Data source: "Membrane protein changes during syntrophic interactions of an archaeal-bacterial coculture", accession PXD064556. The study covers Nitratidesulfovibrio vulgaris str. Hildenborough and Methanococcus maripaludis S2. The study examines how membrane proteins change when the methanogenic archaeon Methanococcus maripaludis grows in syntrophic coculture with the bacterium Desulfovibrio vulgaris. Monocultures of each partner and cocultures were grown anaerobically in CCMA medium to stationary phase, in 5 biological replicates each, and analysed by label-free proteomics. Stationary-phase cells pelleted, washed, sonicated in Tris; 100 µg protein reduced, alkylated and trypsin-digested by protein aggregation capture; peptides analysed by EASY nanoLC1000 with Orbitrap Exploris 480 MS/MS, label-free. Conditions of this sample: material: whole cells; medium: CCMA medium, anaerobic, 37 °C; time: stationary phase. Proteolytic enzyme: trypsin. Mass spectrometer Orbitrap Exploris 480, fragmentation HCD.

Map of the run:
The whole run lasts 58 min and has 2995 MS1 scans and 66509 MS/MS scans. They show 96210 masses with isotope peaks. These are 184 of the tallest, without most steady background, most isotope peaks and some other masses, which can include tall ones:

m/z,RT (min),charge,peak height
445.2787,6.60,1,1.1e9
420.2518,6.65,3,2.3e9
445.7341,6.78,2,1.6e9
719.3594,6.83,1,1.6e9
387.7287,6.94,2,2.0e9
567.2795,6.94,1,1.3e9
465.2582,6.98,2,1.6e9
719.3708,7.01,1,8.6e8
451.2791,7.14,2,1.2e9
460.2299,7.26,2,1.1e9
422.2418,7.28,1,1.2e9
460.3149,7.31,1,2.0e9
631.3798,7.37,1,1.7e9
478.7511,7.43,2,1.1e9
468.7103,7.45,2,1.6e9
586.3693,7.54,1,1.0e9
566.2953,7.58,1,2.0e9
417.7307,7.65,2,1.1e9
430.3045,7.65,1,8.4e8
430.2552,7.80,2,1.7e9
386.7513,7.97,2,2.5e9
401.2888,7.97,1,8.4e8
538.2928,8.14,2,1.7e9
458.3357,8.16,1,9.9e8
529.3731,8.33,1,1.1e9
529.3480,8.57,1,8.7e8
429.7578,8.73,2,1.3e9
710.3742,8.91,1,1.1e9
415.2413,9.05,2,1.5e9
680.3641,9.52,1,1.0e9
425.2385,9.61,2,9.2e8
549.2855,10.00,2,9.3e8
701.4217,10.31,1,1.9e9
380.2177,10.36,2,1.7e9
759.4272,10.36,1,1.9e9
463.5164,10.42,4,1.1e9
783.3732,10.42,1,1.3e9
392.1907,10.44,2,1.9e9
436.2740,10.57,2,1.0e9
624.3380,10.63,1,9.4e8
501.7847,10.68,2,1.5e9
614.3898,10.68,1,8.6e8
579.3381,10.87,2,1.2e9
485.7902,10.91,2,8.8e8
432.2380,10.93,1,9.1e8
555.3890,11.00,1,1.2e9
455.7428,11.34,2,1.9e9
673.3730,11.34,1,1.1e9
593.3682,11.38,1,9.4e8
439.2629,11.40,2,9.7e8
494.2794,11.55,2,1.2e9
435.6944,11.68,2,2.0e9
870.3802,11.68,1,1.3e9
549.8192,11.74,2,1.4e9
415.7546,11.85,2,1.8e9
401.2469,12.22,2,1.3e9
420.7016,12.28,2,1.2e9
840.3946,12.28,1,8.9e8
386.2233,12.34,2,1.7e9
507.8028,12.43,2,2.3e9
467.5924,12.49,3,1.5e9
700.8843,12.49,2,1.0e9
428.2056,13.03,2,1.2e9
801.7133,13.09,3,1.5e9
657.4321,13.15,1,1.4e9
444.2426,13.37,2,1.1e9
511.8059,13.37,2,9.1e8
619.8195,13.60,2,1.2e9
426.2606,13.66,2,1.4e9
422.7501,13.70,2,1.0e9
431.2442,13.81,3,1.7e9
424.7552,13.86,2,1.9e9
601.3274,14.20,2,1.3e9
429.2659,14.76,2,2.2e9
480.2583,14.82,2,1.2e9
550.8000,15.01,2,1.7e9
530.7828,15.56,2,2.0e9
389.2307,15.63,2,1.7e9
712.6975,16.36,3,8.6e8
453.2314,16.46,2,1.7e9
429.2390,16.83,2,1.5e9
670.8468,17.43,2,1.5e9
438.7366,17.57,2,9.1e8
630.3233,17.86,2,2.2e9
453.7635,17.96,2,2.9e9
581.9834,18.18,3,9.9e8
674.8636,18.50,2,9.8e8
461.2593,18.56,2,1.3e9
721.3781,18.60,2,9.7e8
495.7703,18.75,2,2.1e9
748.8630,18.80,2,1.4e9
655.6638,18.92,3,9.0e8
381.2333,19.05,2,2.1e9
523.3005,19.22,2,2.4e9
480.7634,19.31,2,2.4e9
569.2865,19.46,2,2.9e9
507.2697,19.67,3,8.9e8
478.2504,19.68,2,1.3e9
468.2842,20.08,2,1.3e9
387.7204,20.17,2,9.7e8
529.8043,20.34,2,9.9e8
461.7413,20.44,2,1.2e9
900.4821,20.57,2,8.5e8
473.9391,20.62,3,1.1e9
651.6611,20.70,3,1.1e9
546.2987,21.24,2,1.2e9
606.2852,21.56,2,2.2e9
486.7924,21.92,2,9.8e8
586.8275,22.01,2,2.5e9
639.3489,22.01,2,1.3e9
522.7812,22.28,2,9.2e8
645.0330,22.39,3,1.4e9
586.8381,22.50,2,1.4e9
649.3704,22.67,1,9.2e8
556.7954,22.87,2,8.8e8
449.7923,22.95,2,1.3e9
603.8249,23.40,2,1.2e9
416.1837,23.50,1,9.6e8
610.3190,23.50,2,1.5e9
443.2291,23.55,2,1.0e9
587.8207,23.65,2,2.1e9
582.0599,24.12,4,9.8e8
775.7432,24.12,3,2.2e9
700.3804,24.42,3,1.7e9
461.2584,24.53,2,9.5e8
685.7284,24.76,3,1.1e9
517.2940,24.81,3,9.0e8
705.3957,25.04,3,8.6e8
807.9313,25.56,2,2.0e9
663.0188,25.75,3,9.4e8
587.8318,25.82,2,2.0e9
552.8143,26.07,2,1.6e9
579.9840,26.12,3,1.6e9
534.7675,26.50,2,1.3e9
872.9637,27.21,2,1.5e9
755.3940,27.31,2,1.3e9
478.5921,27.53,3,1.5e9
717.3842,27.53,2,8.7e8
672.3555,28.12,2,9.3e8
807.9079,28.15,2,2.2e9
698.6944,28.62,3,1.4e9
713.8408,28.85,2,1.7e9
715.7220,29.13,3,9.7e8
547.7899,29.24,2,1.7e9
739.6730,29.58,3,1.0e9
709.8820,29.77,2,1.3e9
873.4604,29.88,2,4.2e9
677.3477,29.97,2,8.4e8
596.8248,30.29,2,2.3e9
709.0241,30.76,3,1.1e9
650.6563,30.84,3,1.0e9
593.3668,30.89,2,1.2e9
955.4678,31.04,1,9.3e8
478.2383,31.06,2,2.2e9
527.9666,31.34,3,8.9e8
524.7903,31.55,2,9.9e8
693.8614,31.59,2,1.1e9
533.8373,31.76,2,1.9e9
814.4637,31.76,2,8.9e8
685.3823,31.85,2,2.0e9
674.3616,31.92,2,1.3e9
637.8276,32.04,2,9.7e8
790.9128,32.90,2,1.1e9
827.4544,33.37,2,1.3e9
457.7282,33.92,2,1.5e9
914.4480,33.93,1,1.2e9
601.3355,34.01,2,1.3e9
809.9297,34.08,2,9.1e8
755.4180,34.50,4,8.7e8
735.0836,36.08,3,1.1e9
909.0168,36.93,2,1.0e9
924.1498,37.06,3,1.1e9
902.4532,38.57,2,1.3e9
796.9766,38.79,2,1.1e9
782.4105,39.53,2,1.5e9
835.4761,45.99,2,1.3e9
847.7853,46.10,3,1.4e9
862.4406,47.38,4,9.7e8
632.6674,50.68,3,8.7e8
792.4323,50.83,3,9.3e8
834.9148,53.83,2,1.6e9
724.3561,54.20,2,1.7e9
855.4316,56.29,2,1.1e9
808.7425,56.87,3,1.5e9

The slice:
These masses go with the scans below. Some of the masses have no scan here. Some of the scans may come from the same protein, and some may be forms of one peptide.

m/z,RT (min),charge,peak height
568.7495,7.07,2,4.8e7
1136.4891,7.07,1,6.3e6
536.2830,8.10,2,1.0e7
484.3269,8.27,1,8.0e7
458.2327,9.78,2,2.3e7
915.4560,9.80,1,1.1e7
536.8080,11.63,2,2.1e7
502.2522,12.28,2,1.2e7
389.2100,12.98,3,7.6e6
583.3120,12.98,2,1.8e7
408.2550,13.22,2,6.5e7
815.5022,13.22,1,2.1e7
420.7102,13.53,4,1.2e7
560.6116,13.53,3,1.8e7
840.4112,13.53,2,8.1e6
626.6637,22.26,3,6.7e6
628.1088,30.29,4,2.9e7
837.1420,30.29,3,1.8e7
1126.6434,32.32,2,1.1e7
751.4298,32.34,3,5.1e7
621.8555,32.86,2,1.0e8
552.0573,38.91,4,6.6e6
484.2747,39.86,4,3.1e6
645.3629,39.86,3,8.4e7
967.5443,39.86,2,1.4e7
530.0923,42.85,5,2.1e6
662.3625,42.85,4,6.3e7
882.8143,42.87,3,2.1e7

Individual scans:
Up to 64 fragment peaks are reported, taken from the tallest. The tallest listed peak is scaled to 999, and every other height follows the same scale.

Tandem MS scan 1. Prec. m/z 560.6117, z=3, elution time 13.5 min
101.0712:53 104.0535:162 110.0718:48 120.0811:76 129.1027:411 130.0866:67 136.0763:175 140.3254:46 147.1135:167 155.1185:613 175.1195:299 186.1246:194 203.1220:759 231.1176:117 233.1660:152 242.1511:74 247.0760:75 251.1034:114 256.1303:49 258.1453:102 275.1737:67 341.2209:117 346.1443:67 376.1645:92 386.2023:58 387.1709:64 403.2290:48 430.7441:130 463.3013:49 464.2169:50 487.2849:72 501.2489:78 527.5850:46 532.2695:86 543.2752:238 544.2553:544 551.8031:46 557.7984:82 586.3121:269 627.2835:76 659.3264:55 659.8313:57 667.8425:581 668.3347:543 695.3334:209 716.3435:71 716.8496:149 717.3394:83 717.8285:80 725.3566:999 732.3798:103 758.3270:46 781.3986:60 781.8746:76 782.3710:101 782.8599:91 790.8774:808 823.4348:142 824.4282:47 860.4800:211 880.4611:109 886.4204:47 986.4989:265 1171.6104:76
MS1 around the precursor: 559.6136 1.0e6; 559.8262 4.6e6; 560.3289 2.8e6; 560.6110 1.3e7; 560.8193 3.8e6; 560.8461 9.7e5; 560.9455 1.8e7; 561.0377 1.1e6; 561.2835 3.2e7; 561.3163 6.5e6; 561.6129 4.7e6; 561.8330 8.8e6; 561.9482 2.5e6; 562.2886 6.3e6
What it could be:
#1 VMDYGKYKYEQQK	high
What each peak is:
  101.07 immonium Q
  104.05 immonium M
  129.10 y1-H2O
  130.09 y1-NH3
  136.08 immonium Y
  147.11 y1
  186.12 internal GK
  203.12 a2
  231.12 b2
  247.08 internal MD
  258.15 y2-NH3
  275.17 y2
  346.14 b3
  386.20 y3-NH3
  403.23 y3
  464.22 internal DYGK
  527.59 y12+++
  532.27 y4
  557.80 y8++
  586.31 y9++
  659.33 y10-NH3++
  659.83 y10-NH3++ isotope
  667.84 y10++
  695.33 y5
  716.34 y11-H2O++
  716.85 y11-NH3++
  725.36 y11++
  781.87 y12-H2O++
  782.37 y12-NH3++
  790.88 y12++
  823.43 y6
  986.50 y7
  1171.61 y9

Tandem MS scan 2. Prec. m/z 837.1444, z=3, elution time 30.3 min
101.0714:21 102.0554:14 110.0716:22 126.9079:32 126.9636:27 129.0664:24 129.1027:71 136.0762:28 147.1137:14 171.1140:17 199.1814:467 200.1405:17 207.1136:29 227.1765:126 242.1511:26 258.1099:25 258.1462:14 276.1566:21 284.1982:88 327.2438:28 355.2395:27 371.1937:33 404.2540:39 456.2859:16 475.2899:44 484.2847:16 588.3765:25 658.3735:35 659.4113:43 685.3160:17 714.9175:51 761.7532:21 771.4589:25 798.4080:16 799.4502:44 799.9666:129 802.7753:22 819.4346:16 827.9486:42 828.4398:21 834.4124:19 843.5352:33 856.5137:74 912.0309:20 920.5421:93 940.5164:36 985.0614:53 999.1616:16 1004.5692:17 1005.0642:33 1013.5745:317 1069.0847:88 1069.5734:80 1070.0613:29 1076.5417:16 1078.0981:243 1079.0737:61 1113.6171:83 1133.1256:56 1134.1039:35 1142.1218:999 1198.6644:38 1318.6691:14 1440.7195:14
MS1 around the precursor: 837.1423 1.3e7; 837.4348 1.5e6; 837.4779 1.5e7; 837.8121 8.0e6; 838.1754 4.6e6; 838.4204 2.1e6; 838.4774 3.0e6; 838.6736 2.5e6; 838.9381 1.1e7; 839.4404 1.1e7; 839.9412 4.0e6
What it could be:
#1 LIGAEGEQLGIISRNDAIALAKEK	high
What each peak is:
  101.07 immonium Q
  102.06 immonium E
  129.07 internal GA
  129.10 y1-H2O
  147.11 y1
  171.11 internal IG
  199.18 a2
  200.14 internal AK
  227.18 b2
  242.15 internal QL
  258.11 internal EQ
  258.15 y2-H2O
  276.16 y2
  284.20 b3
  327.24 a4
  355.24 b4
  371.19 internal EQL
  404.25 y3
  456.29 a5
  475.29 y4
  484.28 b5
  588.38 y5
  658.37 y12++
  659.41 y6
  714.92 y13++
  761.75 y22+++
  771.46 y14++
  798.41 b8
  799.45 y23+++
  799.97 y15++
  843.54 y8
  856.51 y16++
  912.03 y17-NH3++
  920.54 y17++
  985.06 y18++
  1004.57 y19-H2O++
  1005.06 y19-NH3++
  1013.57 y19++
  1069.08 y20-H2O++
  1069.57 y20-NH3++
  1078.10 y20++
  1113.62 y21++
  1133.13 y22-H2O++
  1142.12 y22++
  1198.66 y23++

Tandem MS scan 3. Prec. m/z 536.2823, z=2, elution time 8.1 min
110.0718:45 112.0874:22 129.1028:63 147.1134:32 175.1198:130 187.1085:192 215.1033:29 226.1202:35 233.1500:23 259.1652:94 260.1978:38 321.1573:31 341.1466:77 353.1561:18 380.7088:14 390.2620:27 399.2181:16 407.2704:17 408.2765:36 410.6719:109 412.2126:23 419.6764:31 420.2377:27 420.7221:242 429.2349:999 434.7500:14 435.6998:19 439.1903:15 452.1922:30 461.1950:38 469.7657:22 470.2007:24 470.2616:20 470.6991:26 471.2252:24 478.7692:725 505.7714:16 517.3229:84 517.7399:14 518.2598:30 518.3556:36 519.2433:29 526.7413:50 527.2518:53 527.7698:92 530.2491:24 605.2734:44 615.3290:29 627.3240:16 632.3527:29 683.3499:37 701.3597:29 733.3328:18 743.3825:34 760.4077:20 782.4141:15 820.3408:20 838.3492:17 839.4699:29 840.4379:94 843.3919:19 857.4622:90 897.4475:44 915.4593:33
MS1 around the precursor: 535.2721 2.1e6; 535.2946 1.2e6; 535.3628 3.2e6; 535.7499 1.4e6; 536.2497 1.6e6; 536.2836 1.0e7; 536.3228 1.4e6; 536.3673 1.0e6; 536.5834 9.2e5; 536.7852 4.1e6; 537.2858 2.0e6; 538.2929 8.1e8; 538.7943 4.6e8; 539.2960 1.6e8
What it could be:
#1 DVPQDSVRR	high
What each peak is:
  112.09 immonium R-NH3
  175.12 y1
  187.11 a2
  215.10 b2
  226.12 internal PQ
  259.17 y4++
  341.15 internal PQD
  380.71 y6++
  420.72 y7-NH3++
  429.23 y7++
  469.77 y8-H2O++
  478.77 y8++
  517.32 y4
  527.25 internal PQDSV
  527.77 precursor-NH3++
  615.33 y5-NH3
  632.35 y5
  683.35 internal PQDSVR
  743.38 y6-NH3
  760.41 y6
  840.44 y7-NH3
  857.46 y7
  897.45 b8

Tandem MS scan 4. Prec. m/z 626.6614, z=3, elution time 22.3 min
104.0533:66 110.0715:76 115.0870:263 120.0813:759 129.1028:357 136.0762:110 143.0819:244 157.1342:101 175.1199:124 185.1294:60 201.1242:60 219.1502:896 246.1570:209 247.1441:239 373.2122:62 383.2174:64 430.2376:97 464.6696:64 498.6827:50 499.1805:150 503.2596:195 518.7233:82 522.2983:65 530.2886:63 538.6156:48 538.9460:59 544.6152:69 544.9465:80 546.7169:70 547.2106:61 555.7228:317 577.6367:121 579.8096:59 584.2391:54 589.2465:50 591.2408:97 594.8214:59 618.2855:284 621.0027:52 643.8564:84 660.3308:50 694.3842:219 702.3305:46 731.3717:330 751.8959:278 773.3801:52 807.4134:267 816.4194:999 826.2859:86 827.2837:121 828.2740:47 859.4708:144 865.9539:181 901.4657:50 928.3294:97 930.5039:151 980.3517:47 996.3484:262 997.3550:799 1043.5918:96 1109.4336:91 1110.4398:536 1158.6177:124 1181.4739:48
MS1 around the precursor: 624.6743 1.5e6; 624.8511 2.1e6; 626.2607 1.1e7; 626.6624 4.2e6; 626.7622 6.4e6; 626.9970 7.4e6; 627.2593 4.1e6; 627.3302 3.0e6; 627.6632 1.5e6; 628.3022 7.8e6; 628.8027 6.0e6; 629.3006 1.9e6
What it could be:
#1 FVEDTKDLAKLDQEAR	high
What each peak is:
  120.08 immonium F
  157.13 internal LA-CO
  175.12 y1
  185.13 internal LA
  219.15 a2
  246.16 y2
  247.14 b2
  430.24 y7++
  503.26 y4
  522.30 y9++
  544.62 y14+++
  544.95 y14+++ isotope
  577.64 y15+++
  579.81 y10++
  618.29 y5
  643.86 y11++
  694.38 y12++
  731.37 y6
  751.90 y13++
  807.41 y14-H2O++
  816.42 y14++
  859.47 y7
  865.95 y15++
  930.50 y8
  1043.59 y9
  1158.62 y10

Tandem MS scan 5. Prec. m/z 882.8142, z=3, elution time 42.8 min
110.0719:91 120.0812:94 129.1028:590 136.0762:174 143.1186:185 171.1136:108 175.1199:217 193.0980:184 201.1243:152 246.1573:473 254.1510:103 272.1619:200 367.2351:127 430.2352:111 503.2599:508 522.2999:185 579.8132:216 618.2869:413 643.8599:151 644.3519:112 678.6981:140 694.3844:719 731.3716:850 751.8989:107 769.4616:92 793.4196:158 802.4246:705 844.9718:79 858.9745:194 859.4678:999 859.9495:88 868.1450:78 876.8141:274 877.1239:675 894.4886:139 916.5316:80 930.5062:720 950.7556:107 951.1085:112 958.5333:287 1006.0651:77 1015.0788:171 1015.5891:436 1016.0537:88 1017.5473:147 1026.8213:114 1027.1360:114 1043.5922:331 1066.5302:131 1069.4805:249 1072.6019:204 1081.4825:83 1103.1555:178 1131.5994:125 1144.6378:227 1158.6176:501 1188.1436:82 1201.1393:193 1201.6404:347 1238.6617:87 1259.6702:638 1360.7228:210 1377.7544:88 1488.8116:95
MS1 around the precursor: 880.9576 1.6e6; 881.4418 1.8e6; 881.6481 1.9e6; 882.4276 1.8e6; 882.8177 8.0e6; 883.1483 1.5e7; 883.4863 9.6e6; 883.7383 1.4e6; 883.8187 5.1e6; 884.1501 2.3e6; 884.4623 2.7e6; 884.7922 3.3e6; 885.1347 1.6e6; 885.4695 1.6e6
Against scan 4, this peptide measures about 768.46 Da heavier. The peaks in common include that scan's y8, y9, y9++, y10, y10++, y11++, y12++ and y13++.
What it could be:
#1 GLTILDRFVEDTKDLAKLDQEAR	high
What each peak is:
  120.08 immonium F
  143.12 a2
  171.11 b2
  175.12 y1
  246.16 y2
  254.15 b3-H2O
  272.16 b3
  367.24 b4-H2O
  430.24 y7++
  503.26 y4
  522.30 y9++
  579.81 y10++
  618.29 y5
  643.86 y11++
  694.38 y12++
  731.37 y6
  751.90 y13++
  769.46 b7
  793.42 b14-H2O++
  802.42 b14++
  858.97 b15++
  859.47 y7
  876.81 precursor-H2O+++
  894.49 b16++
  916.53 b8
  930.51 y8
  958.53 b17++
  1006.07 b18-H2O++
  1015.08 b18++
  1017.55 y17++
  1043.59 y9
  1131.60 y19++
  1144.64 b10
  1158.62 y10
  1188.14 y20++
  1201.14 b21++
  1201.64 b21++ isotope
  1238.66 y21++
  1259.67 b11
  1360.72 b12
  1488.81 b13

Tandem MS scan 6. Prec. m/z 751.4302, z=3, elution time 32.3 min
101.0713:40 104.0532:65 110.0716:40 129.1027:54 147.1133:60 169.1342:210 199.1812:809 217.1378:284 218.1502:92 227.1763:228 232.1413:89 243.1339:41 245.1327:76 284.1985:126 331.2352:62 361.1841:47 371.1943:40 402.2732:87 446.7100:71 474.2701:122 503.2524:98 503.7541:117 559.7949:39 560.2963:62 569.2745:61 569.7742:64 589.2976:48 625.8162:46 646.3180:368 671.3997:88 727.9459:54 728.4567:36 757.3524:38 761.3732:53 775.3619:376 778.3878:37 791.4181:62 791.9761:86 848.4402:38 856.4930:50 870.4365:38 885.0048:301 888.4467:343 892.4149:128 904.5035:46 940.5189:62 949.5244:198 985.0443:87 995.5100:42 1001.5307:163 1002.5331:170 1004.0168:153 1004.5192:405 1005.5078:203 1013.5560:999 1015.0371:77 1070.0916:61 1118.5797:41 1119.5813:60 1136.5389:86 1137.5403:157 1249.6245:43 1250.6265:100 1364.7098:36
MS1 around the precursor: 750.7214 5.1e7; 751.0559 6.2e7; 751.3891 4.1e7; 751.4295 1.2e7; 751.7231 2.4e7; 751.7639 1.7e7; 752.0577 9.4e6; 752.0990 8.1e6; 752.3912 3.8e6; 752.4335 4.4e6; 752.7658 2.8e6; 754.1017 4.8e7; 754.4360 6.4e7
Relative to scan 2, the neutral mass is about 257.14 Da lighter. Shared peaks include scan 2's b2, b3 and y1. Shifted by that mass, divided by the ion's charge: scan 2's y4 to 218.15 (y2 here), y5 to 331.24 (y3 here), y6 to 402.27 (y4 here), y15++ to 671.40 (y13++ here), y16++ to 727.95 (y14++ here).
What it could be:
#1 LIGAEGEQLGIISRNDAIALAK	high
What each peak is:
  101.07 immonium Q
  129.10 y1-H2O
  147.11 y1
  199.18 a2
  218.15 y2
  227.18 b2
  284.20 b3
  331.24 y3
  371.19 internal EQL
  402.27 y4
  671.40 y13++
  727.95 y14++
  791.98 y15++
  856.49 y16++
  885.00 y17++
  940.52 y18-H2O++
  949.52 y18++
  985.04 y19++
  1013.56 y20++
  1070.09 y21++
Probably co-isolated: IMPGIHQNGGMIIIEGDIEGR (3+, m/z 750.72): y2 232.14, b2 245.13, y3 361.18, y4 474.27, y5 589.30, y6 646.32, y7 775.36, y8 888.45, y9 1001.53, b11 1136.54, b12 1249.62

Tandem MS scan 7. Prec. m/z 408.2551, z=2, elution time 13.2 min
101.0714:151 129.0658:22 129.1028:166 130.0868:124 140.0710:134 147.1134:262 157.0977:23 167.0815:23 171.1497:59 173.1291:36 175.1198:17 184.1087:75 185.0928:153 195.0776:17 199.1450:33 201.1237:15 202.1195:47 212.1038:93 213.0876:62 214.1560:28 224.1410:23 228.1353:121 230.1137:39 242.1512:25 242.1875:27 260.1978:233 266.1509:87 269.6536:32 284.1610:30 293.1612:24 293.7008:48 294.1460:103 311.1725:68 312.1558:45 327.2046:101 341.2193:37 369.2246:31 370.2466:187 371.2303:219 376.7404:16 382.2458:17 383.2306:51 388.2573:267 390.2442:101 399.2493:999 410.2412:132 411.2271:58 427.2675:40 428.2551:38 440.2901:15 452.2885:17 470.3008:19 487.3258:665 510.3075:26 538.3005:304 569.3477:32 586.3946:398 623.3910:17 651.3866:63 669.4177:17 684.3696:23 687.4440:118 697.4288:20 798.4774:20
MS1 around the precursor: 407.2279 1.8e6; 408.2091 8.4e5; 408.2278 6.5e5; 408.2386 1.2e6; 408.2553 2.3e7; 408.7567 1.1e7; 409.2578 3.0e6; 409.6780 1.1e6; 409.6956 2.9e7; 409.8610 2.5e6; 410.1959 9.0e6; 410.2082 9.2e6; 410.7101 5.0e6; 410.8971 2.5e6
What it could be:
#1 QTVVQIK	high
What each peak is:
  101.07 a1
  129.10 y1-H2O
  130.09 y1-NH3
  147.11 y1
  171.15 internal VV-CO
  173.13 internal TV-CO
  199.15 internal VV
  201.12 internal TV
  202.12 a2
  212.10 b2-H2O
  213.09 b2-NH3
  214.16 internal QI-CO
  228.14 internal VQ
  230.11 b2
  242.15 internal QI
  242.19 y2-H2O
  260.20 y2
  293.70 y5++
  311.17 b3-H2O
  312.16 b3-NH3
  327.20 internal VVQ
  341.22 internal VQI
  370.25 y3-H2O
  371.23 y3-NH3
  388.26 y3
  399.25 precursor-H2O++
  410.24 b4-H2O
  411.23 b4-NH3
  428.26 b4
  440.29 internal VVQI
  470.30 y4-NH3
  487.33 y4
  538.30 b5-H2O
  586.39 y5
  651.39 b6-H2O
  687.44 y6

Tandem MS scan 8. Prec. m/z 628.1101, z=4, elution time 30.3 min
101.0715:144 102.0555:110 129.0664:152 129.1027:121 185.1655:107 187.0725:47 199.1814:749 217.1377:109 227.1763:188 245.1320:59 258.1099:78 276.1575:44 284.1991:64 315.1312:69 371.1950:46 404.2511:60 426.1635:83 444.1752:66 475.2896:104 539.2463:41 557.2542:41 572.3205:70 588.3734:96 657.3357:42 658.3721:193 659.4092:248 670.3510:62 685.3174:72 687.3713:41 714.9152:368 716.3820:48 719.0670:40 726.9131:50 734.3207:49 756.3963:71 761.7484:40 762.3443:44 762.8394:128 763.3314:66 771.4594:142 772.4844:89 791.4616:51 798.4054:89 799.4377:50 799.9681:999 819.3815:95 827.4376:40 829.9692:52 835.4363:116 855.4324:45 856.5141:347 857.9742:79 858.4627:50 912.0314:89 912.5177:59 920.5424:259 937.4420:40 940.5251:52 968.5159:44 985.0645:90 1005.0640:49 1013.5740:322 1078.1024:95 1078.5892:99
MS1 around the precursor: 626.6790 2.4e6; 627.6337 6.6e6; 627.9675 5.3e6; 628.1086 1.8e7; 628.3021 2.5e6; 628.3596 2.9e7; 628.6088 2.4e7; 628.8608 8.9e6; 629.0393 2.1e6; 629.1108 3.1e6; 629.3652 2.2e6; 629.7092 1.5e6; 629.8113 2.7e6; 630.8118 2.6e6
The same neutral mass as scan 2, in a different charge state and at about the same time. Shared peaks include scan 2's y15++, y16++, y17++, y18++, y19++, y20++, y22+++ and y23+++.
What it could be:
#1 LIGAEGEQLGIISRNDAIALAKEK	high
What each peak is:
  101.07 immonium Q
  102.06 immonium E
  129.07 internal GA
  129.10 y1-H2O
  187.07 internal EG
  199.18 a2
  227.18 b2
  258.11 internal EQ
  276.16 y2
  284.20 b3
  315.13 internal GEQ
  371.20 internal EQL
  404.25 y3
  444.18 internal EGEQ
  475.29 y4
  588.37 y5
  658.37 y12++
  659.41 y6
  670.35 b7
  714.92 y13++
  719.07 y20+++
  761.75 y22+++
  771.46 y14++
  791.46 y15-NH3++
  798.41 b8
  799.44 y23+++
  799.97 y15++
  856.51 y16++
  912.03 y17-NH3++
  920.54 y17++
  968.52 b10
  985.06 y18++
  1005.06 y19-NH3++
  1013.57 y19++
  1078.10 y20++

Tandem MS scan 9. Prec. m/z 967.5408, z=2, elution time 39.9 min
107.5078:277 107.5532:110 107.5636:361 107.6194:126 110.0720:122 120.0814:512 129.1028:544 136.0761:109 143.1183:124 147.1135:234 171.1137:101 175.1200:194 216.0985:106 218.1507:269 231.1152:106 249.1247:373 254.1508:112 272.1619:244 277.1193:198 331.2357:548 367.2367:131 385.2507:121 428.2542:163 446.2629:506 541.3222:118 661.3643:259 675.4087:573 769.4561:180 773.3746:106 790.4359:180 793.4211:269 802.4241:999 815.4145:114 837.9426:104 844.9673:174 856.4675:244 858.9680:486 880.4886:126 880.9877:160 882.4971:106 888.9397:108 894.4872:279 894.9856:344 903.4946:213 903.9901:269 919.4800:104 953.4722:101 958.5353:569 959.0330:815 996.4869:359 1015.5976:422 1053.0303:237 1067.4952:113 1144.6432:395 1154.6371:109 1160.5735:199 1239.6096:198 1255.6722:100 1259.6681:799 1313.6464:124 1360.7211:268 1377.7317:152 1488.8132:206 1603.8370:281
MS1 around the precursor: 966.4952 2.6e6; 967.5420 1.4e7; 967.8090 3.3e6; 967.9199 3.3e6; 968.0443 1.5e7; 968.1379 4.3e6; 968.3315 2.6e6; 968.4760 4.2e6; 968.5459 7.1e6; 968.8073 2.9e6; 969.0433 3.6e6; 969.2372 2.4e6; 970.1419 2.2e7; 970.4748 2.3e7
Relative to scan 5, the neutral mass is about 712.35 Da lighter. Recurring here: scan 5's b7, b10, b11, b12, b13, b14++, b15++ and b16++. Moved by the same mass, divided by the ion's charge: that scan's y7 to 147.11 (y1 here), y8 to 218.15 (y2 here), y9 to 331.24 (y3 here), y10 to 446.26 (y4 here), y17++ to 661.36 (y11++ here).
What it could be:
#1 GLTILDRFVEDTKDLAK	high
What each peak is:
  120.08 immonium F
  129.10 y1-H2O
  143.12 a2
  147.11 y1
  171.11 b2
  218.15 y2
  254.15 b3-H2O
  272.16 b3
  331.24 y3
  367.24 b4-H2O
  385.25 b4
  428.25 y4-H2O
  446.26 y4
  661.36 y11++
  675.41 y6
  769.46 b7
  790.44 y7
  793.42 b14-H2O++
  802.42 b14++
  858.97 b15++
  894.49 b16++
  894.99 b16++ isotope
  919.48 y8
  958.54 precursor-H2O++
  959.03 precursor-NH3++
  1015.60 b9
  1144.64 b10
  1259.67 b11
  1360.72 b12
  1488.81 b13
  1603.84 b14

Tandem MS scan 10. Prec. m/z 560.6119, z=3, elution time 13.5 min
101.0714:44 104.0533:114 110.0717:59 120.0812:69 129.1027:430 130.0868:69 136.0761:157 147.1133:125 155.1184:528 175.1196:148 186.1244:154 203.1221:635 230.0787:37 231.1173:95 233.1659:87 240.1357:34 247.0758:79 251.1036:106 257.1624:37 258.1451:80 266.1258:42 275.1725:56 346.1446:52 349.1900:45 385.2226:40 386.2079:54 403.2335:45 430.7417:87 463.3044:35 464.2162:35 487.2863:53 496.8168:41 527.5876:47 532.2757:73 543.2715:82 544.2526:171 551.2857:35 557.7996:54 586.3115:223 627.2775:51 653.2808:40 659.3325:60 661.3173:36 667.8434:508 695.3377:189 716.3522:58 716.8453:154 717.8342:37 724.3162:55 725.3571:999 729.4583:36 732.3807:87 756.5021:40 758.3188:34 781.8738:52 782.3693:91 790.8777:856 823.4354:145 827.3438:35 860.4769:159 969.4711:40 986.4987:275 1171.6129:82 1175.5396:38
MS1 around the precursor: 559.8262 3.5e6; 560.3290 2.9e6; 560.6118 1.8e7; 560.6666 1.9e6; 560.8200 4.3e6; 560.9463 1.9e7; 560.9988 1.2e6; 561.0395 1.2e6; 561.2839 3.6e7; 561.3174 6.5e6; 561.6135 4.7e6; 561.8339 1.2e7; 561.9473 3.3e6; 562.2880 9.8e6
Same precursor as scan 1 and at about the same time. Shared peaks include scan 1's y7, y8++, y9, y9++, y10++, y11++, y12++ and y12+++.
What it could be:
#1 VMDYGKYKYEQQK	high
What each peak is:
  101.07 immonium Q
  104.05 immonium M
  129.10 y1-H2O
  130.09 y1-NH3
  136.08 immonium Y
  147.11 y1
  186.12 internal GK
  203.12 a2
  231.12 b2
  247.08 internal MD
  257.16 y2-H2O
  258.15 y2-NH3
  275.17 y2
  346.14 b3
  349.19 internal YGK
  385.22 y3-H2O
  386.21 y3-NH3
  403.23 y3
  464.22 internal DYGK
  527.59 y12+++
  532.28 y4
  557.80 y8++
  586.31 y9++
  659.33 y10-NH3++
  667.84 y10++
  695.34 y5
  716.35 y11-H2O++
  716.85 y11-NH3++
  725.36 y11++
  781.87 y12-H2O++
  782.37 y12-NH3++
  790.88 y12++
  823.44 y6
  969.47 y7-NH3
  986.50 y7
  1171.61 y9

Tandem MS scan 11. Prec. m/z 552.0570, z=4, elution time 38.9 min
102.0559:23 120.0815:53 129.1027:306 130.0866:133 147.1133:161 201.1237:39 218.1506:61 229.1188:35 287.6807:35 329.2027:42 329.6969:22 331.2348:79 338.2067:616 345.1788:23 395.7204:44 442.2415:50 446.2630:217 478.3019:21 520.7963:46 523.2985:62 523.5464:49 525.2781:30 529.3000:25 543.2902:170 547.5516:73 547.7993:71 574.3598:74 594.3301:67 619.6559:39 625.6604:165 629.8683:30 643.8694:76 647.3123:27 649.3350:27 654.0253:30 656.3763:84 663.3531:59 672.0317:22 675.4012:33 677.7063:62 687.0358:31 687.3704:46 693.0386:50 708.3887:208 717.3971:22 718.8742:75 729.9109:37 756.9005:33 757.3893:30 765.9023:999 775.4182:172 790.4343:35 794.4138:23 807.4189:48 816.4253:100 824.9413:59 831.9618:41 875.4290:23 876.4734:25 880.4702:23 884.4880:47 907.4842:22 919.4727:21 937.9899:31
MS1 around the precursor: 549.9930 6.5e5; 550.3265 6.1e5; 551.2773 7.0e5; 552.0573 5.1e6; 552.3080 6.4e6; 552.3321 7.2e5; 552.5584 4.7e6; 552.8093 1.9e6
Against scan 9, the neutral mass is about 271.13 Da heavier. Shared peaks include that scan's y1, y2, y3, y4, y6, y7 and y8. Shifted by that mass, divided by the ion's charge: scan 9's b2 to 442.24 (b4 here), b3 to 543.29 (b5 here), b4 to 656.38 (b6 here), b14++ to 937.99 (b16++ here).
What it could be:
#1 DRGLTILDRFVEDTKDLAK	high
What each peak is:
  102.06 immonium E
  120.08 immonium F
  129.10 y1-H2O
  130.09 y1-NH3
  147.11 y1
  201.12 y2-NH3
  218.15 y2
  229.12 internal LD
  287.68 y5++
  329.20 y6-H2O++
  329.70 y6-NH3++
  331.23 y3
  338.21 y6++
  345.18 internal DTK
  395.72 y7++
  442.24 b4
  446.26 y4
  520.80 b9++
  523.30 y18++++
  523.55 y18++++ isotope
  525.28 b5-H2O
  543.29 b5
  547.55 precursor-H2O++++
  547.80 precursor-NH3++++
  574.36 y5
  594.33 b10++
  625.66 b16+++
  643.87 b11++
  656.38 b6
  663.35 b17+++
  675.40 y6
  687.04 b18+++
  687.37 b18+++ isotope
  708.39 b12++
  718.87 y12++
  756.90 b13-H2O++
  757.39 b13-NH3++
  765.90 b13++
  775.42 y13++
  790.43 y7
  807.42 b14-H2O++
  816.43 b14++
  831.96 y14++
  880.47 b15++
  884.49 b8
  919.47 y8
  937.99 b16++

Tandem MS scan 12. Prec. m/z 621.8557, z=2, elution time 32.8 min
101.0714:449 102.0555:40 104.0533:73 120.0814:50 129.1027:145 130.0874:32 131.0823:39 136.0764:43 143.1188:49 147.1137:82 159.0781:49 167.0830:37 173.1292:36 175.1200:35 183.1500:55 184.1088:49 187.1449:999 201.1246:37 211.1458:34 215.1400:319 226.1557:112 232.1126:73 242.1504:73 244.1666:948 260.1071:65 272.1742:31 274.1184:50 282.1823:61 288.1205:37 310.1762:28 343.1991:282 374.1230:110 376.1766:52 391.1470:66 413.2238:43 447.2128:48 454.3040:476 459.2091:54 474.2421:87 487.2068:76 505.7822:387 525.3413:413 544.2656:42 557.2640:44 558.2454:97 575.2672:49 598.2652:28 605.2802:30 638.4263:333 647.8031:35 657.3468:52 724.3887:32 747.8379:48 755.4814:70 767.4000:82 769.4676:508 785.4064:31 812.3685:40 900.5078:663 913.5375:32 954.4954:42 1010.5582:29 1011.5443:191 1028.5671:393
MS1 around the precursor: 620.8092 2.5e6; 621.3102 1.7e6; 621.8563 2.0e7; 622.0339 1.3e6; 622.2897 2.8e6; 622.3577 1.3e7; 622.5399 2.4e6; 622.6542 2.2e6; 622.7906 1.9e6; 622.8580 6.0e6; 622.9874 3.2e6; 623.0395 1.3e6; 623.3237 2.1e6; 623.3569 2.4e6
What it could be:
#1 TLQMMLAPIPK	high
What each peak is:
  101.07 immonium Q
  104.05 immonium M
  129.10 y1-H2O
  130.09 y1-NH3
  147.11 y1
  183.15 internal PI-CO
  187.14 a2
  211.15 internal PI
  215.14 b2
  226.16 y2-H2O
  232.11 internal QM-CO
  242.15 internal LQ
  244.17 y2
  260.11 internal QM
  282.18 internal LAP
  343.20 b3
  376.18 internal MML
  391.15 internal QMM
  413.22 internal MLAP
  447.21 internal MMLA
  454.30 y4
  474.24 b4
  525.34 y5
  605.28 b5
  638.43 y6
  769.47 y7
  900.51 y8
  1011.54 y9-NH3
  1028.57 y9

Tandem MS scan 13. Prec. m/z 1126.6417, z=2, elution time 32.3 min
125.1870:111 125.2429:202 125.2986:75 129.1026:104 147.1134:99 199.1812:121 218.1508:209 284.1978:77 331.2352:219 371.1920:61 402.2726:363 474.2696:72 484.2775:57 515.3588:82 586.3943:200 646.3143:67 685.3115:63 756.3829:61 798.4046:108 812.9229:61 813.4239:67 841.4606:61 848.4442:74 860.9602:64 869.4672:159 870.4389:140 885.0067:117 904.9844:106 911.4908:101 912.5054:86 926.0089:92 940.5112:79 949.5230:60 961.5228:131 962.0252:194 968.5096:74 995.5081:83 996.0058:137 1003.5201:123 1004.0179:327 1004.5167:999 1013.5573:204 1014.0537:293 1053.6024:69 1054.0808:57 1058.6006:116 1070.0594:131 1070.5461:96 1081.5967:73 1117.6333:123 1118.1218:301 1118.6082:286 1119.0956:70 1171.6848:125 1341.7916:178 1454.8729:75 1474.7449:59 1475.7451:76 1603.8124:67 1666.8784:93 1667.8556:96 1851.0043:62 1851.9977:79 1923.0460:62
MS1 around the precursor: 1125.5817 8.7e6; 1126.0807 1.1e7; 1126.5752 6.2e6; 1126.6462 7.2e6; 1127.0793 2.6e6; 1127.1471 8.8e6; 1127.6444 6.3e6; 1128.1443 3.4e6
The same neutral mass as scan 6, at another charge and at about the same time. The peaks in common include scan 6's b3, y1, y2, y3, y4, y17++, y18++ and y20++.
What it could be:
#1 LIGAEGEQLGIISRNDAIALAK	high
What each peak is:
  129.10 y1-H2O
  147.11 y1
  199.18 a2
  218.15 y2
  284.20 b3
  331.24 y3
  371.19 internal EQL
  402.27 y4
  484.28 b5
  515.36 y5
  586.39 y6
  798.40 b8
  860.96 b17-NH3++
  869.47 b17++
  885.01 y17++
  911.49 b9
  926.01 b18++
  940.51 y18-H2O++
  949.52 y18++
  961.52 b19++
  962.03 b19++ isotope
  968.51 b10
  1013.56 y20++
  1014.05 y20++ isotope
  1053.60 a11
  1058.60 y10
  1081.60 b11
  1117.63 precursor-H2O++
  1118.12 precursor-NH3++
  1171.68 y11
  1341.79 y13
  1454.87 y14
  1666.88 b16
  1851.00 b18
  1852.00 b18 isotope

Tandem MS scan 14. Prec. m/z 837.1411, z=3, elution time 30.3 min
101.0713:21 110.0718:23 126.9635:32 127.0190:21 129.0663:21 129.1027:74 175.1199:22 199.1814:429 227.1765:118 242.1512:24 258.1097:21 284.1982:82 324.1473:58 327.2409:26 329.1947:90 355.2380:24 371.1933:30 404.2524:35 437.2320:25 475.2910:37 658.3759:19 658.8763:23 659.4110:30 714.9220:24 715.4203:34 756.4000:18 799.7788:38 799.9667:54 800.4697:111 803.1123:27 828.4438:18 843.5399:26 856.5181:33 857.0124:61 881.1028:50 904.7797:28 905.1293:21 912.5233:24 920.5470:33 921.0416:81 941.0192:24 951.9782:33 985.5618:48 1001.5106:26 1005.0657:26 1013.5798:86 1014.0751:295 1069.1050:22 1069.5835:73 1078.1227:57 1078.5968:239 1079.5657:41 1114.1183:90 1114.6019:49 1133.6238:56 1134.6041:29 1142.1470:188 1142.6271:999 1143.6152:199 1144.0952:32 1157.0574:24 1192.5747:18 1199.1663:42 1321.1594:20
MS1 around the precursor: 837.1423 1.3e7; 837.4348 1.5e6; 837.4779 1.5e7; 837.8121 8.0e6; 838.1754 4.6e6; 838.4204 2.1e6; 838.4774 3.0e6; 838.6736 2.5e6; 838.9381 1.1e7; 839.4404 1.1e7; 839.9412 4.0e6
The same neutral mass as scan 8, in a different charge state and at about the same time. Shared peaks include that scan's y4, y6, y12++, y13++, y15++, y16++, y17++ and y19++.
What it could be:
#1 LIGAEGEQLGIISRNDAIALAKEK	high
What each peak is:
  101.07 immonium Q
  129.10 y1-H2O
  199.18 a2
  227.18 b2
  242.15 internal IGA
  258.11 internal GAE
  284.20 b3
  327.24 a4
  355.24 b4
  371.19 internal EQL
  404.25 y3
  475.29 y4
  658.38 y12++
  658.88 y12++ isotope
  659.41 y6
  714.92 y13++
  715.42 y13++ isotope
  799.97 y15++
  843.54 y8
  856.52 y16++
  857.01 y16++ isotope
  920.55 y17++
  1005.07 y19-NH3++
  1013.58 y19++
  1069.11 y20-H2O++
  1069.58 y20-NH3++
  1133.62 y22-NH3++
  1142.15 y22++

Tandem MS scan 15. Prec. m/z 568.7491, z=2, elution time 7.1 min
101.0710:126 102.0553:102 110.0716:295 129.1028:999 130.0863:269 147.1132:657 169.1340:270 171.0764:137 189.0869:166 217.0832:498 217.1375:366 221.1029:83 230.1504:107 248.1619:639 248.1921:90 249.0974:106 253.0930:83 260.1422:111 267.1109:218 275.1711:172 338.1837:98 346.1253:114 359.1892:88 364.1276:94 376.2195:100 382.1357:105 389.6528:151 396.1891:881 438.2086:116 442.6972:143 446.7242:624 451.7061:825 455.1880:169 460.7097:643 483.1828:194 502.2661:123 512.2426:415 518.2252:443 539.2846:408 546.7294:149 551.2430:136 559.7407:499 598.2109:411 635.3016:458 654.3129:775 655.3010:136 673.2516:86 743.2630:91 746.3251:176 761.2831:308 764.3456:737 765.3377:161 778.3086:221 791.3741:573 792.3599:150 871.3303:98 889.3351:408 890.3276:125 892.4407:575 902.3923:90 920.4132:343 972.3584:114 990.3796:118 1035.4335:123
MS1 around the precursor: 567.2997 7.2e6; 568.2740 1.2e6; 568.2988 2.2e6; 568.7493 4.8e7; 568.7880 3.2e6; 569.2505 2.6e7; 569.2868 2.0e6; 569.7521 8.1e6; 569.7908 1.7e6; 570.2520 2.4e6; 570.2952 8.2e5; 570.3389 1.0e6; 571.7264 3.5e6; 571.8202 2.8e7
What it could be:
#1 TDEHDYQTK	high
What each peak is:
  101.07 immonium Q
  102.06 immonium E
  110.07 immonium H
  129.10 y1-H2O
  130.09 y1-NH3
  147.11 y1
  189.09 a2
  217.08 b2
  230.15 y2-H2O
  248.16 y2
  249.10 internal EH-H2O
  253.09 internal HD
  267.11 internal EH
  346.13 b3
  359.19 y3-NH3
  364.13 internal DEH-H2O
  376.22 y3
  382.14 internal DEH
  396.19 y6++
  451.71 y7-H2O++
  455.19 a4
  460.71 y7++
  483.18 b4
  518.23 y8++
  539.28 y4
  559.74 precursor-H2O++
  598.21 b5
  654.31 y5
  743.26 b6-H2O
  761.28 b6
  791.37 y6
  871.33 b7-H2O
  889.34 b7
  902.39 y7-H2O
  920.41 y7
  972.36 b8-H2O
  990.38 b8
  1035.43 y8
Probably co-isolated: LMKEGTSDGAK (2+, m/z 568.79): y3 275.17, y7 635.30, y8 764.35, y9 892.44

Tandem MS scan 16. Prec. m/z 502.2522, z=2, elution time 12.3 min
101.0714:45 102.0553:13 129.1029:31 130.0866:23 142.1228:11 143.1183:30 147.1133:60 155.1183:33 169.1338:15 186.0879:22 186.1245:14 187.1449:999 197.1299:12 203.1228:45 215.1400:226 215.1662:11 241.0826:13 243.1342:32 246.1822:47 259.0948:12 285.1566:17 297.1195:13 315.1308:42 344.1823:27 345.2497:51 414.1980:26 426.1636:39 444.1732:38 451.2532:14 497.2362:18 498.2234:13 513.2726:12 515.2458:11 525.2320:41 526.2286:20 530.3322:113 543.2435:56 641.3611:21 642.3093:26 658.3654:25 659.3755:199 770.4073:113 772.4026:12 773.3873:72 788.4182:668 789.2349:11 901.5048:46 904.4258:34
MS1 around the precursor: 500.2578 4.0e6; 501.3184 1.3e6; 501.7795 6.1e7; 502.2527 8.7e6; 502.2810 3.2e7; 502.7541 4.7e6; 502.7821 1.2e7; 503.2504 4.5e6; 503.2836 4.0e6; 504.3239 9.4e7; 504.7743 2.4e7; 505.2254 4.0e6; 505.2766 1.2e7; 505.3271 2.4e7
What it could be:
#1 VMDYGKYK	fairly high
What each peak is:
  129.10 y1-H2O
  130.09 y1-NH3
  147.11 y1
  203.12 a2
  658.37 y5
  773.39 y6
  904.43 y7
Probably co-isolated: TLEEGQVVK (2+, m/z 501.78): b2 215.14, y2 246.18, b3 344.18, y3 345.25, y5 530.33, y6 659.38, y7 788.42, y8 901.50

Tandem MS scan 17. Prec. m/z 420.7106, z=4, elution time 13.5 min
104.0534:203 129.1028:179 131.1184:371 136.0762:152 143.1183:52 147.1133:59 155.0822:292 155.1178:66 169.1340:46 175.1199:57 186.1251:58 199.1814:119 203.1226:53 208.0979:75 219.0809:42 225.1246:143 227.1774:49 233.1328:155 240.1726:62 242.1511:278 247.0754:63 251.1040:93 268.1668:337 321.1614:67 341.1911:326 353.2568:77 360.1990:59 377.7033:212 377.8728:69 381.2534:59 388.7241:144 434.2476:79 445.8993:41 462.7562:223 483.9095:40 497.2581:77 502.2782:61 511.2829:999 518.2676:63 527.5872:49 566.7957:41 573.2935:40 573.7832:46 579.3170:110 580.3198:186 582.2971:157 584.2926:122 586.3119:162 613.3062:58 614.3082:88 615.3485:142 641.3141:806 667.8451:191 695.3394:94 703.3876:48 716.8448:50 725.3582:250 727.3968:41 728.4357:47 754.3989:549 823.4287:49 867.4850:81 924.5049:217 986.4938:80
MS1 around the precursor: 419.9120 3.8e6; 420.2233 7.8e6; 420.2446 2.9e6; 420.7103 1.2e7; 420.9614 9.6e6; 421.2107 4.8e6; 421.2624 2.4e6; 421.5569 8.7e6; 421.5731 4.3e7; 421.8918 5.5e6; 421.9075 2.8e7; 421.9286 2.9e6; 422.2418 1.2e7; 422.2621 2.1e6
The same neutral mass as scan 1, in a different charge state and at about the same time. Shared peaks include that scan's y1, y5, y6, y7, y9++, y10++, y11++ and y12+++.
What it could be:
#1 VMDYGKYKYEQQK	high
What each peak is:
  104.05 immonium M
  129.10 y1-H2O
  136.08 immonium Y
  147.11 y1
  203.12 a2
  483.91 y11+++
  527.59 y12+++
  586.31 y9++
  667.85 y10++
  695.34 y5
  716.84 y11-NH3++
  725.36 y11++
  823.43 y6
  986.49 y7
Probably co-isolated: LQPGIIGSHANR (3+, m/z 421.57): y1 175.12, b2 242.15, y3 360.20, y4 497.26, y5 584.29, y6 641.31, y7 754.40, y8 867.49, y9 924.50

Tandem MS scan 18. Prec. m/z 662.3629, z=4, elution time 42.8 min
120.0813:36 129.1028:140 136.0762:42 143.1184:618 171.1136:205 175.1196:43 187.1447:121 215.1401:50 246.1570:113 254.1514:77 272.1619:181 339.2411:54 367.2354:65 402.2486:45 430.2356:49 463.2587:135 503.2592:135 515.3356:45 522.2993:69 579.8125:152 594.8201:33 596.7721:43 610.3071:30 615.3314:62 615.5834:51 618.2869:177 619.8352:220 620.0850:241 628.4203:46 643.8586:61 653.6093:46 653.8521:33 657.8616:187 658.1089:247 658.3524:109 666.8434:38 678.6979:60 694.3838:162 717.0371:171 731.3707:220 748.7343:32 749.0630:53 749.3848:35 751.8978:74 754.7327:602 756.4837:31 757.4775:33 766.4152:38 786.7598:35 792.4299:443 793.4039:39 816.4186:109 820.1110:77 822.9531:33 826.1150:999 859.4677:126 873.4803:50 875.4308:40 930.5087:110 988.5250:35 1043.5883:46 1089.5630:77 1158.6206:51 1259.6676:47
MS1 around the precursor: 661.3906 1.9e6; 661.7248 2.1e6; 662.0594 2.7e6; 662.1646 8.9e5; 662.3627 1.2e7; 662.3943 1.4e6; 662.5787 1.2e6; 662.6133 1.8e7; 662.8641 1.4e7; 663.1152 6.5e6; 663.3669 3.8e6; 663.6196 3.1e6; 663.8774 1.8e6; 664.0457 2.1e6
Same neutral mass as scan 5, at another charge and at about the same time. The peaks in common include that scan's y8, y9, y9++, y10, y10++, y11++, y12++ and y13++.
What it could be:
#1 GLTILDRFVEDTKDLAKLDQEAR	high
What each peak is:
  120.08 immonium F
  143.12 a2
  171.11 b2
  175.12 y1
  187.14 internal LT-CO
  215.14 internal LT
  246.16 y2
  254.15 b3-H2O
  272.16 b3
  367.24 b4-H2O
  430.24 y7++
  463.26 y12+++
  503.26 y4
  522.30 y9++
  579.81 y10++
  618.29 y5
  619.84 y21++++
  620.09 y21++++ isotope
  643.86 y11++
  657.86 precursor-H2O++++
  658.11 precursor-NH3++++
  678.70 y17+++
  694.38 y12++
  717.04 y18+++
  731.37 y6
  751.90 y13++
  754.73 y19+++
  792.43 y20+++
  816.42 y14++
  826.12 y21+++
  859.47 y7
  930.51 y8
  1043.59 y9
  1158.62 y10
  1259.67 b11

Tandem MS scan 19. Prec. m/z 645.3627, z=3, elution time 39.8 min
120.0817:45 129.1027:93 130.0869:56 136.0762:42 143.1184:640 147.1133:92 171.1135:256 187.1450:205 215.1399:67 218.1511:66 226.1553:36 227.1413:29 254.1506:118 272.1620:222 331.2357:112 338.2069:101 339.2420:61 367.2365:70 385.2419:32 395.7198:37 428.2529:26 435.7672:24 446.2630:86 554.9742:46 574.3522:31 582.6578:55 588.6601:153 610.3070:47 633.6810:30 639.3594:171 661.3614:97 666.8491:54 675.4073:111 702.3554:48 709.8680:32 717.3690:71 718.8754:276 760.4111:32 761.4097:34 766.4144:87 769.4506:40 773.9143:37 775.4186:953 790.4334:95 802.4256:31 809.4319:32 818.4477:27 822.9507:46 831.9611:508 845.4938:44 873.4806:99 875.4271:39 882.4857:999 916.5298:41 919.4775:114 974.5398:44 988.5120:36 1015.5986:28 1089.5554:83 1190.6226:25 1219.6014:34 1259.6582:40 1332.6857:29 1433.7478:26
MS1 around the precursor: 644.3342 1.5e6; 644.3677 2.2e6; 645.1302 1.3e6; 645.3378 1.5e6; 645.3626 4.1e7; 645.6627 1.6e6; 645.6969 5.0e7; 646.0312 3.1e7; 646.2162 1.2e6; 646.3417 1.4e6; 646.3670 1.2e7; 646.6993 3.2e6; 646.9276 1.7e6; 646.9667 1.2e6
Same neutral mass as scan 9, in a different charge state and at about the same time. Shared peaks include scan 9's y1, y2, y3, y4, y6, y7, y8 and y11++.
What it could be:
#1 GLTILDRFVEDTKDLAK	high
What each peak is:
  120.08 immonium F
  129.10 y1-H2O
  130.09 y1-NH3
  143.12 a2
  147.11 y1
  171.11 b2
  187.15 internal LT-CO
  215.14 internal LT
  218.15 y2
  254.15 b3-H2O
  272.16 b3
  331.24 y3
  338.21 y6++
  367.24 b4-H2O
  385.24 b4
  395.72 y7++
  428.25 y4-H2O
  446.26 y4
  554.97 y14+++
  588.66 y15+++
  639.36 precursor-H2O+++
  661.36 y11++
  675.41 y6
  709.87 y12-H2O++
  718.88 y12++
  766.41 y13-H2O++
  775.42 y13++
  790.43 y7
  802.43 b14++
  822.95 y14-H2O++
  831.96 y14++
  873.48 y15-H2O++
  882.49 y15++
  916.53 b8
  919.48 y8
  1015.60 b9
  1259.66 b11

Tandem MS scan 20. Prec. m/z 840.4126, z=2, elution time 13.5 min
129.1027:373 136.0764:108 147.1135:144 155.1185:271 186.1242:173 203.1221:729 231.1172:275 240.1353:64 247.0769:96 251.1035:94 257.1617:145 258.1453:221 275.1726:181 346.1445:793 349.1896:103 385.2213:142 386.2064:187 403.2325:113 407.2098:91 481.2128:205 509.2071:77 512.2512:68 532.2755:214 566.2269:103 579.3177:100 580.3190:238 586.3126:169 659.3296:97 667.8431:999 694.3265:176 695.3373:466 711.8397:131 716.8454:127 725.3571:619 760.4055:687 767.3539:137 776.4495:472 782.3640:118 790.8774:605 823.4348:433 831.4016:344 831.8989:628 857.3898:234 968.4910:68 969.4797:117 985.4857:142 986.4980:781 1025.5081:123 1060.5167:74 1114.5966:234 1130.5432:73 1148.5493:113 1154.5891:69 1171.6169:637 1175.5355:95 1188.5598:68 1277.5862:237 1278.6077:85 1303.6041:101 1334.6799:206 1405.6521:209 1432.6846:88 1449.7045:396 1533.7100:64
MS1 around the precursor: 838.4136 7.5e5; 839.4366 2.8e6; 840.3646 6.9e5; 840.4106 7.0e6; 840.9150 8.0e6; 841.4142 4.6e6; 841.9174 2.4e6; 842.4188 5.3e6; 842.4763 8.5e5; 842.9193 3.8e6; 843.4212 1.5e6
Same neutral mass as scan 1, in a different charge state and at about the same time. The peaks in common include scan 1's y5, y6, y7, y9, y9++, y10++, y11++ and y12++.
What it could be:
#1 VMDYGKYKYEQQK	high
What each peak is:
  129.10 y1-H2O
  136.08 immonium Y
  147.11 y1
  186.12 internal GK
  203.12 a2
  231.12 b2
  247.08 internal MD
  257.16 y2-H2O
  258.15 y2-NH3
  275.17 y2
  346.14 b3
  349.19 internal YGK
  385.22 y3-H2O
  386.21 y3-NH3
  403.23 y3
  481.21 a4
  509.21 b4
  512.25 internal YGKY
  532.28 y4
  566.23 b5
  586.31 y9++
  659.33 y10-NH3++
  667.84 y10++
  694.33 b6
  695.34 y5
  716.85 y11-NH3++
  725.36 y11++
  767.35 b12++
  782.36 y12-NH3++
  790.88 y12++
  823.43 y6
  831.40 precursor-H2O++
  831.90 precursor-NH3++
  857.39 b7
  968.49 y7-H2O
  969.48 y7-NH3
  985.49 b8
  986.50 y7
  1114.60 y8
  1130.54 b9-H2O
  1148.55 b9
  1154.59 y9-NH3
  1171.62 y9
  1277.59 b10
  1334.68 y10
  1405.65 b11
  1432.68 y11-NH3
  1449.70 y11
  1533.71 b12

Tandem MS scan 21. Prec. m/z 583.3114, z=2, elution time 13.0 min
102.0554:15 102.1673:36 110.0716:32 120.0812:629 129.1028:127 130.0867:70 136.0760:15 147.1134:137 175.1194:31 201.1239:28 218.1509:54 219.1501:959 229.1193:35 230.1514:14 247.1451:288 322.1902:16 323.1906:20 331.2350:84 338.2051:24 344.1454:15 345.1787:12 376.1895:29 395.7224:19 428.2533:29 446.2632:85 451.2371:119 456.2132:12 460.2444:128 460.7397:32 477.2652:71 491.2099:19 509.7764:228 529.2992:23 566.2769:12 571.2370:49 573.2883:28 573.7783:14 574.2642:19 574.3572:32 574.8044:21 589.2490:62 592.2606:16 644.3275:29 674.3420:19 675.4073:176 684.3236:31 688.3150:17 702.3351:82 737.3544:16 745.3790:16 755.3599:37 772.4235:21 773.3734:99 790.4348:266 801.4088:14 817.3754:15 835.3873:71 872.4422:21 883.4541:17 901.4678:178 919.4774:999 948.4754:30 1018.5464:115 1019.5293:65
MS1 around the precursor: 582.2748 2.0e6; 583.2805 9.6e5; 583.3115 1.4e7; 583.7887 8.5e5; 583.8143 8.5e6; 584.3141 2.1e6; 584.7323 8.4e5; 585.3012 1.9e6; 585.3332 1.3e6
Relative to scan 4, this peptide measures about 712.35 Da lighter. Shared peaks include scan 4's b2. Moved by the same mass, divided by the ion's charge: that scan's y7 to 147.11 (y1 here), y8 to 218.15 (y2 here), y9 to 331.24 (y3 here), y10 to 446.26 (y4 here), y12++ to 338.21 (y6++ here).
What it could be:
#1 FVEDTKDLAK	high
What each peak is:
  102.06 immonium E
  120.08 immonium F
  129.10 y1-H2O
  130.09 y1-NH3
  147.11 y1
  201.12 y2-NH3
  218.15 y2
  219.15 a2
  229.12 internal VE
  230.15 internal TK
  247.15 b2
  331.24 y3
  338.21 y6++
  344.15 internal VED
  345.18 internal DTK
  376.19 b3
  395.72 y7++
  428.25 y4-H2O
  446.26 y4
  451.24 y8-H2O++
  460.24 y8++
  509.78 y9++
  574.36 y5
  592.26 b5
  675.41 y6
  772.42 y7-H2O
  790.43 y7
  817.38 b7-H2O
  835.39 b7
  901.47 y8-H2O
  919.48 y8
  948.48 b8
  1018.55 y9

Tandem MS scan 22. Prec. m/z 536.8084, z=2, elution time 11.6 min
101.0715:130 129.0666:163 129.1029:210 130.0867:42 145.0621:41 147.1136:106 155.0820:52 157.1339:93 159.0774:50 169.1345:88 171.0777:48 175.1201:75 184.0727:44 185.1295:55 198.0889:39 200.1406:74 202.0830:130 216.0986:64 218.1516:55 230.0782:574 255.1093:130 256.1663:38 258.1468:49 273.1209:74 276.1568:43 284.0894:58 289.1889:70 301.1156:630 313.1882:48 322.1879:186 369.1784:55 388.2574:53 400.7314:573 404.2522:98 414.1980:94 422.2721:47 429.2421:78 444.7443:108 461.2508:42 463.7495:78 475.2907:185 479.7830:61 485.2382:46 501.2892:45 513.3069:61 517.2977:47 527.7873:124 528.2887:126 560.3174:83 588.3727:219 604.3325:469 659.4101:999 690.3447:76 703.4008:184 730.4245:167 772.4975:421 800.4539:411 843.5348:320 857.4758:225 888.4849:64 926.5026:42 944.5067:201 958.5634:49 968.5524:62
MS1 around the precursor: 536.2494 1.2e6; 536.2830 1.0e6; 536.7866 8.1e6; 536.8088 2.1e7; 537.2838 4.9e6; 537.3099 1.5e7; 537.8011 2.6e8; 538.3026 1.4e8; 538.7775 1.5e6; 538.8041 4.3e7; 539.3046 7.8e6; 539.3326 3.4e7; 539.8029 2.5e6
Against scan 14, the neutral mass is about 1436.80 Da lighter. Shared peaks include that scan's y3, y4, y6 and y8.
What it could be:
#1 NDAIALAKEK	high
What each peak is:
  129.10 y1-H2O
  130.09 y1-NH3
  147.11 y1
  157.13 internal AI-CO
  185.13 internal AI
  200.14 internal AK
  202.08 a2
  230.08 b2
  256.17 internal AIA
  258.15 y2-H2O
  273.12 a3
  276.16 y2
  284.09 b3-NH3
  301.12 b3
  404.25 y3
  414.20 b4
  422.27 y8++
  463.75 b9++
  475.29 y4
  479.78 y9++
  485.24 b5
  528.29 precursor-NH3++
  588.37 y5
  659.41 y6
  772.50 y7
  843.53 y8
  926.50 b9
  958.56 y9
Probably co-isolated: GASGPVSEVAAK (2+, m/z 536.79): b2 129.07, b3 216.10, y2 218.15, y3 289.19, y4 388.26, y5 517.30, y6 604.33, y7 703.40, y8 800.45, y9 857.48, y10 944.51

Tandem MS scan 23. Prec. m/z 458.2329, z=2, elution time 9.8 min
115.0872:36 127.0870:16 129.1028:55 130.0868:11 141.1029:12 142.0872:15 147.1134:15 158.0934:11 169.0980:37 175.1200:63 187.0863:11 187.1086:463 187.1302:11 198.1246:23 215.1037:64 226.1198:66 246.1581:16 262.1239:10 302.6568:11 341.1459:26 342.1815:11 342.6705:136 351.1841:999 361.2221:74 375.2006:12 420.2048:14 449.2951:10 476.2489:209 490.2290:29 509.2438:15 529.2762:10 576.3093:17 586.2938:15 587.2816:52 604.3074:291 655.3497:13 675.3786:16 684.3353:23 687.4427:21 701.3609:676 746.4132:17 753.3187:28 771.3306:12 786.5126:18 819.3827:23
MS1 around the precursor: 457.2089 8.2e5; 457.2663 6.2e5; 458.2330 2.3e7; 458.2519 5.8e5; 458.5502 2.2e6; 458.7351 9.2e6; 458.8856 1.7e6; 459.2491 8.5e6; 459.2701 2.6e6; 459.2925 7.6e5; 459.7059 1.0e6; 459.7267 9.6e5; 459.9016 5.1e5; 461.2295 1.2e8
Against scan 3, the neutral mass is about 156.10 Da lighter. The peaks in common include scan 3's b2 and y1. Shifted by that mass, divided by the ion's charge: that scan's y4 to 361.22 (y3 here), y5 to 476.25 (y4 here), y6 to 604.31 (y5 here), y6++ to 302.66 (y5++ here), y7 to 701.36 (y6 here).
What it could be:
#1 DVPQDSVR	high
What each peak is:
  158.09 y1-NH3
  175.12 y1
  187.11 a2
  198.12 internal PQ-CO
  215.10 b2
  226.12 internal PQ
  302.66 y5++
  341.15 internal PQD
  342.18 y6-H2O++
  342.67 y6-NH3++
  351.18 y6++
  361.22 y3
  476.25 y4
  586.29 y5-H2O
  587.28 y5-NH3
  604.31 y5
  684.34 y6-NH3
  701.36 y6

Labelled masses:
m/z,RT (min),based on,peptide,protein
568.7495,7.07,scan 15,TDEHDYQTK,infC
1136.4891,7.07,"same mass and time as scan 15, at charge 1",TDEHDYQTK,infC
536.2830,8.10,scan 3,DVPQDSVRR,infC
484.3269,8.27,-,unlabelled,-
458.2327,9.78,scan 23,DVPQDSVR,infC
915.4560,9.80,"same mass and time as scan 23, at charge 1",DVPQDSVR,infC
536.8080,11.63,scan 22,NDAIALAKEK,infC
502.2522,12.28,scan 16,VMDYGKYK,infC
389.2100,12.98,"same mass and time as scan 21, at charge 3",FVEDTKDLAK,infC
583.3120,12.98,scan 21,FVEDTKDLAK,infC
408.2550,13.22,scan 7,QTVVQIK,infC
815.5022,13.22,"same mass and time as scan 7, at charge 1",QTVVQIK,infC
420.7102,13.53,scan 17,VMDYGKYKYEQQK,infC
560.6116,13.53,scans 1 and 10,VMDYGKYKYEQQK,infC
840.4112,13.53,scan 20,VMDYGKYKYEQQK,infC
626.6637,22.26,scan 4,FVEDTKDLAKLDQEAR,infC
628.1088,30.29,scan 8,LIGAEGEQLGIISRNDAIALAKEK,infC
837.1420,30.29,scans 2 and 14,LIGAEGEQLGIISRNDAIALAKEK,infC
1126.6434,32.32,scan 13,LIGAEGEQLGIISRNDAIALAK,infC
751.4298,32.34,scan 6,LIGAEGEQLGIISRNDAIALAK,infC
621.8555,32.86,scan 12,TLQMMLAPIPK,infC
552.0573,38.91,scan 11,DRGLTILDRFVEDTKDLAK,infC
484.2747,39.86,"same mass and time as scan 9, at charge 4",GLTILDRFVEDTKDLAK,infC
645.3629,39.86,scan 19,GLTILDRFVEDTKDLAK,infC
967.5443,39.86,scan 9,GLTILDRFVEDTKDLAK,infC
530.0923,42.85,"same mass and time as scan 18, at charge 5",GLTILDRFVEDTKDLAKLDQEAR,infC
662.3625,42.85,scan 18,GLTILDRFVEDTKDLAKLDQEAR,infC
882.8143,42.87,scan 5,GLTILDRFVEDTKDLAKLDQEAR,infC

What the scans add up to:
- Scans 1, 2, 3, 4, 5, 6, 7, 8, 9, 10, 11, 12, 13, 14, 15, 16, 17, 18, 19, 20, 21, 22 and 23: 15 peptides of Translation initiation factor IF-3 (infC, Q728R6, Nitratidesulfovibrio vulgaris). These scans cover residues 4-12, 23-46, 64-76, 85-91, 99-107, 136-160 and 165-175 of its 176 residues.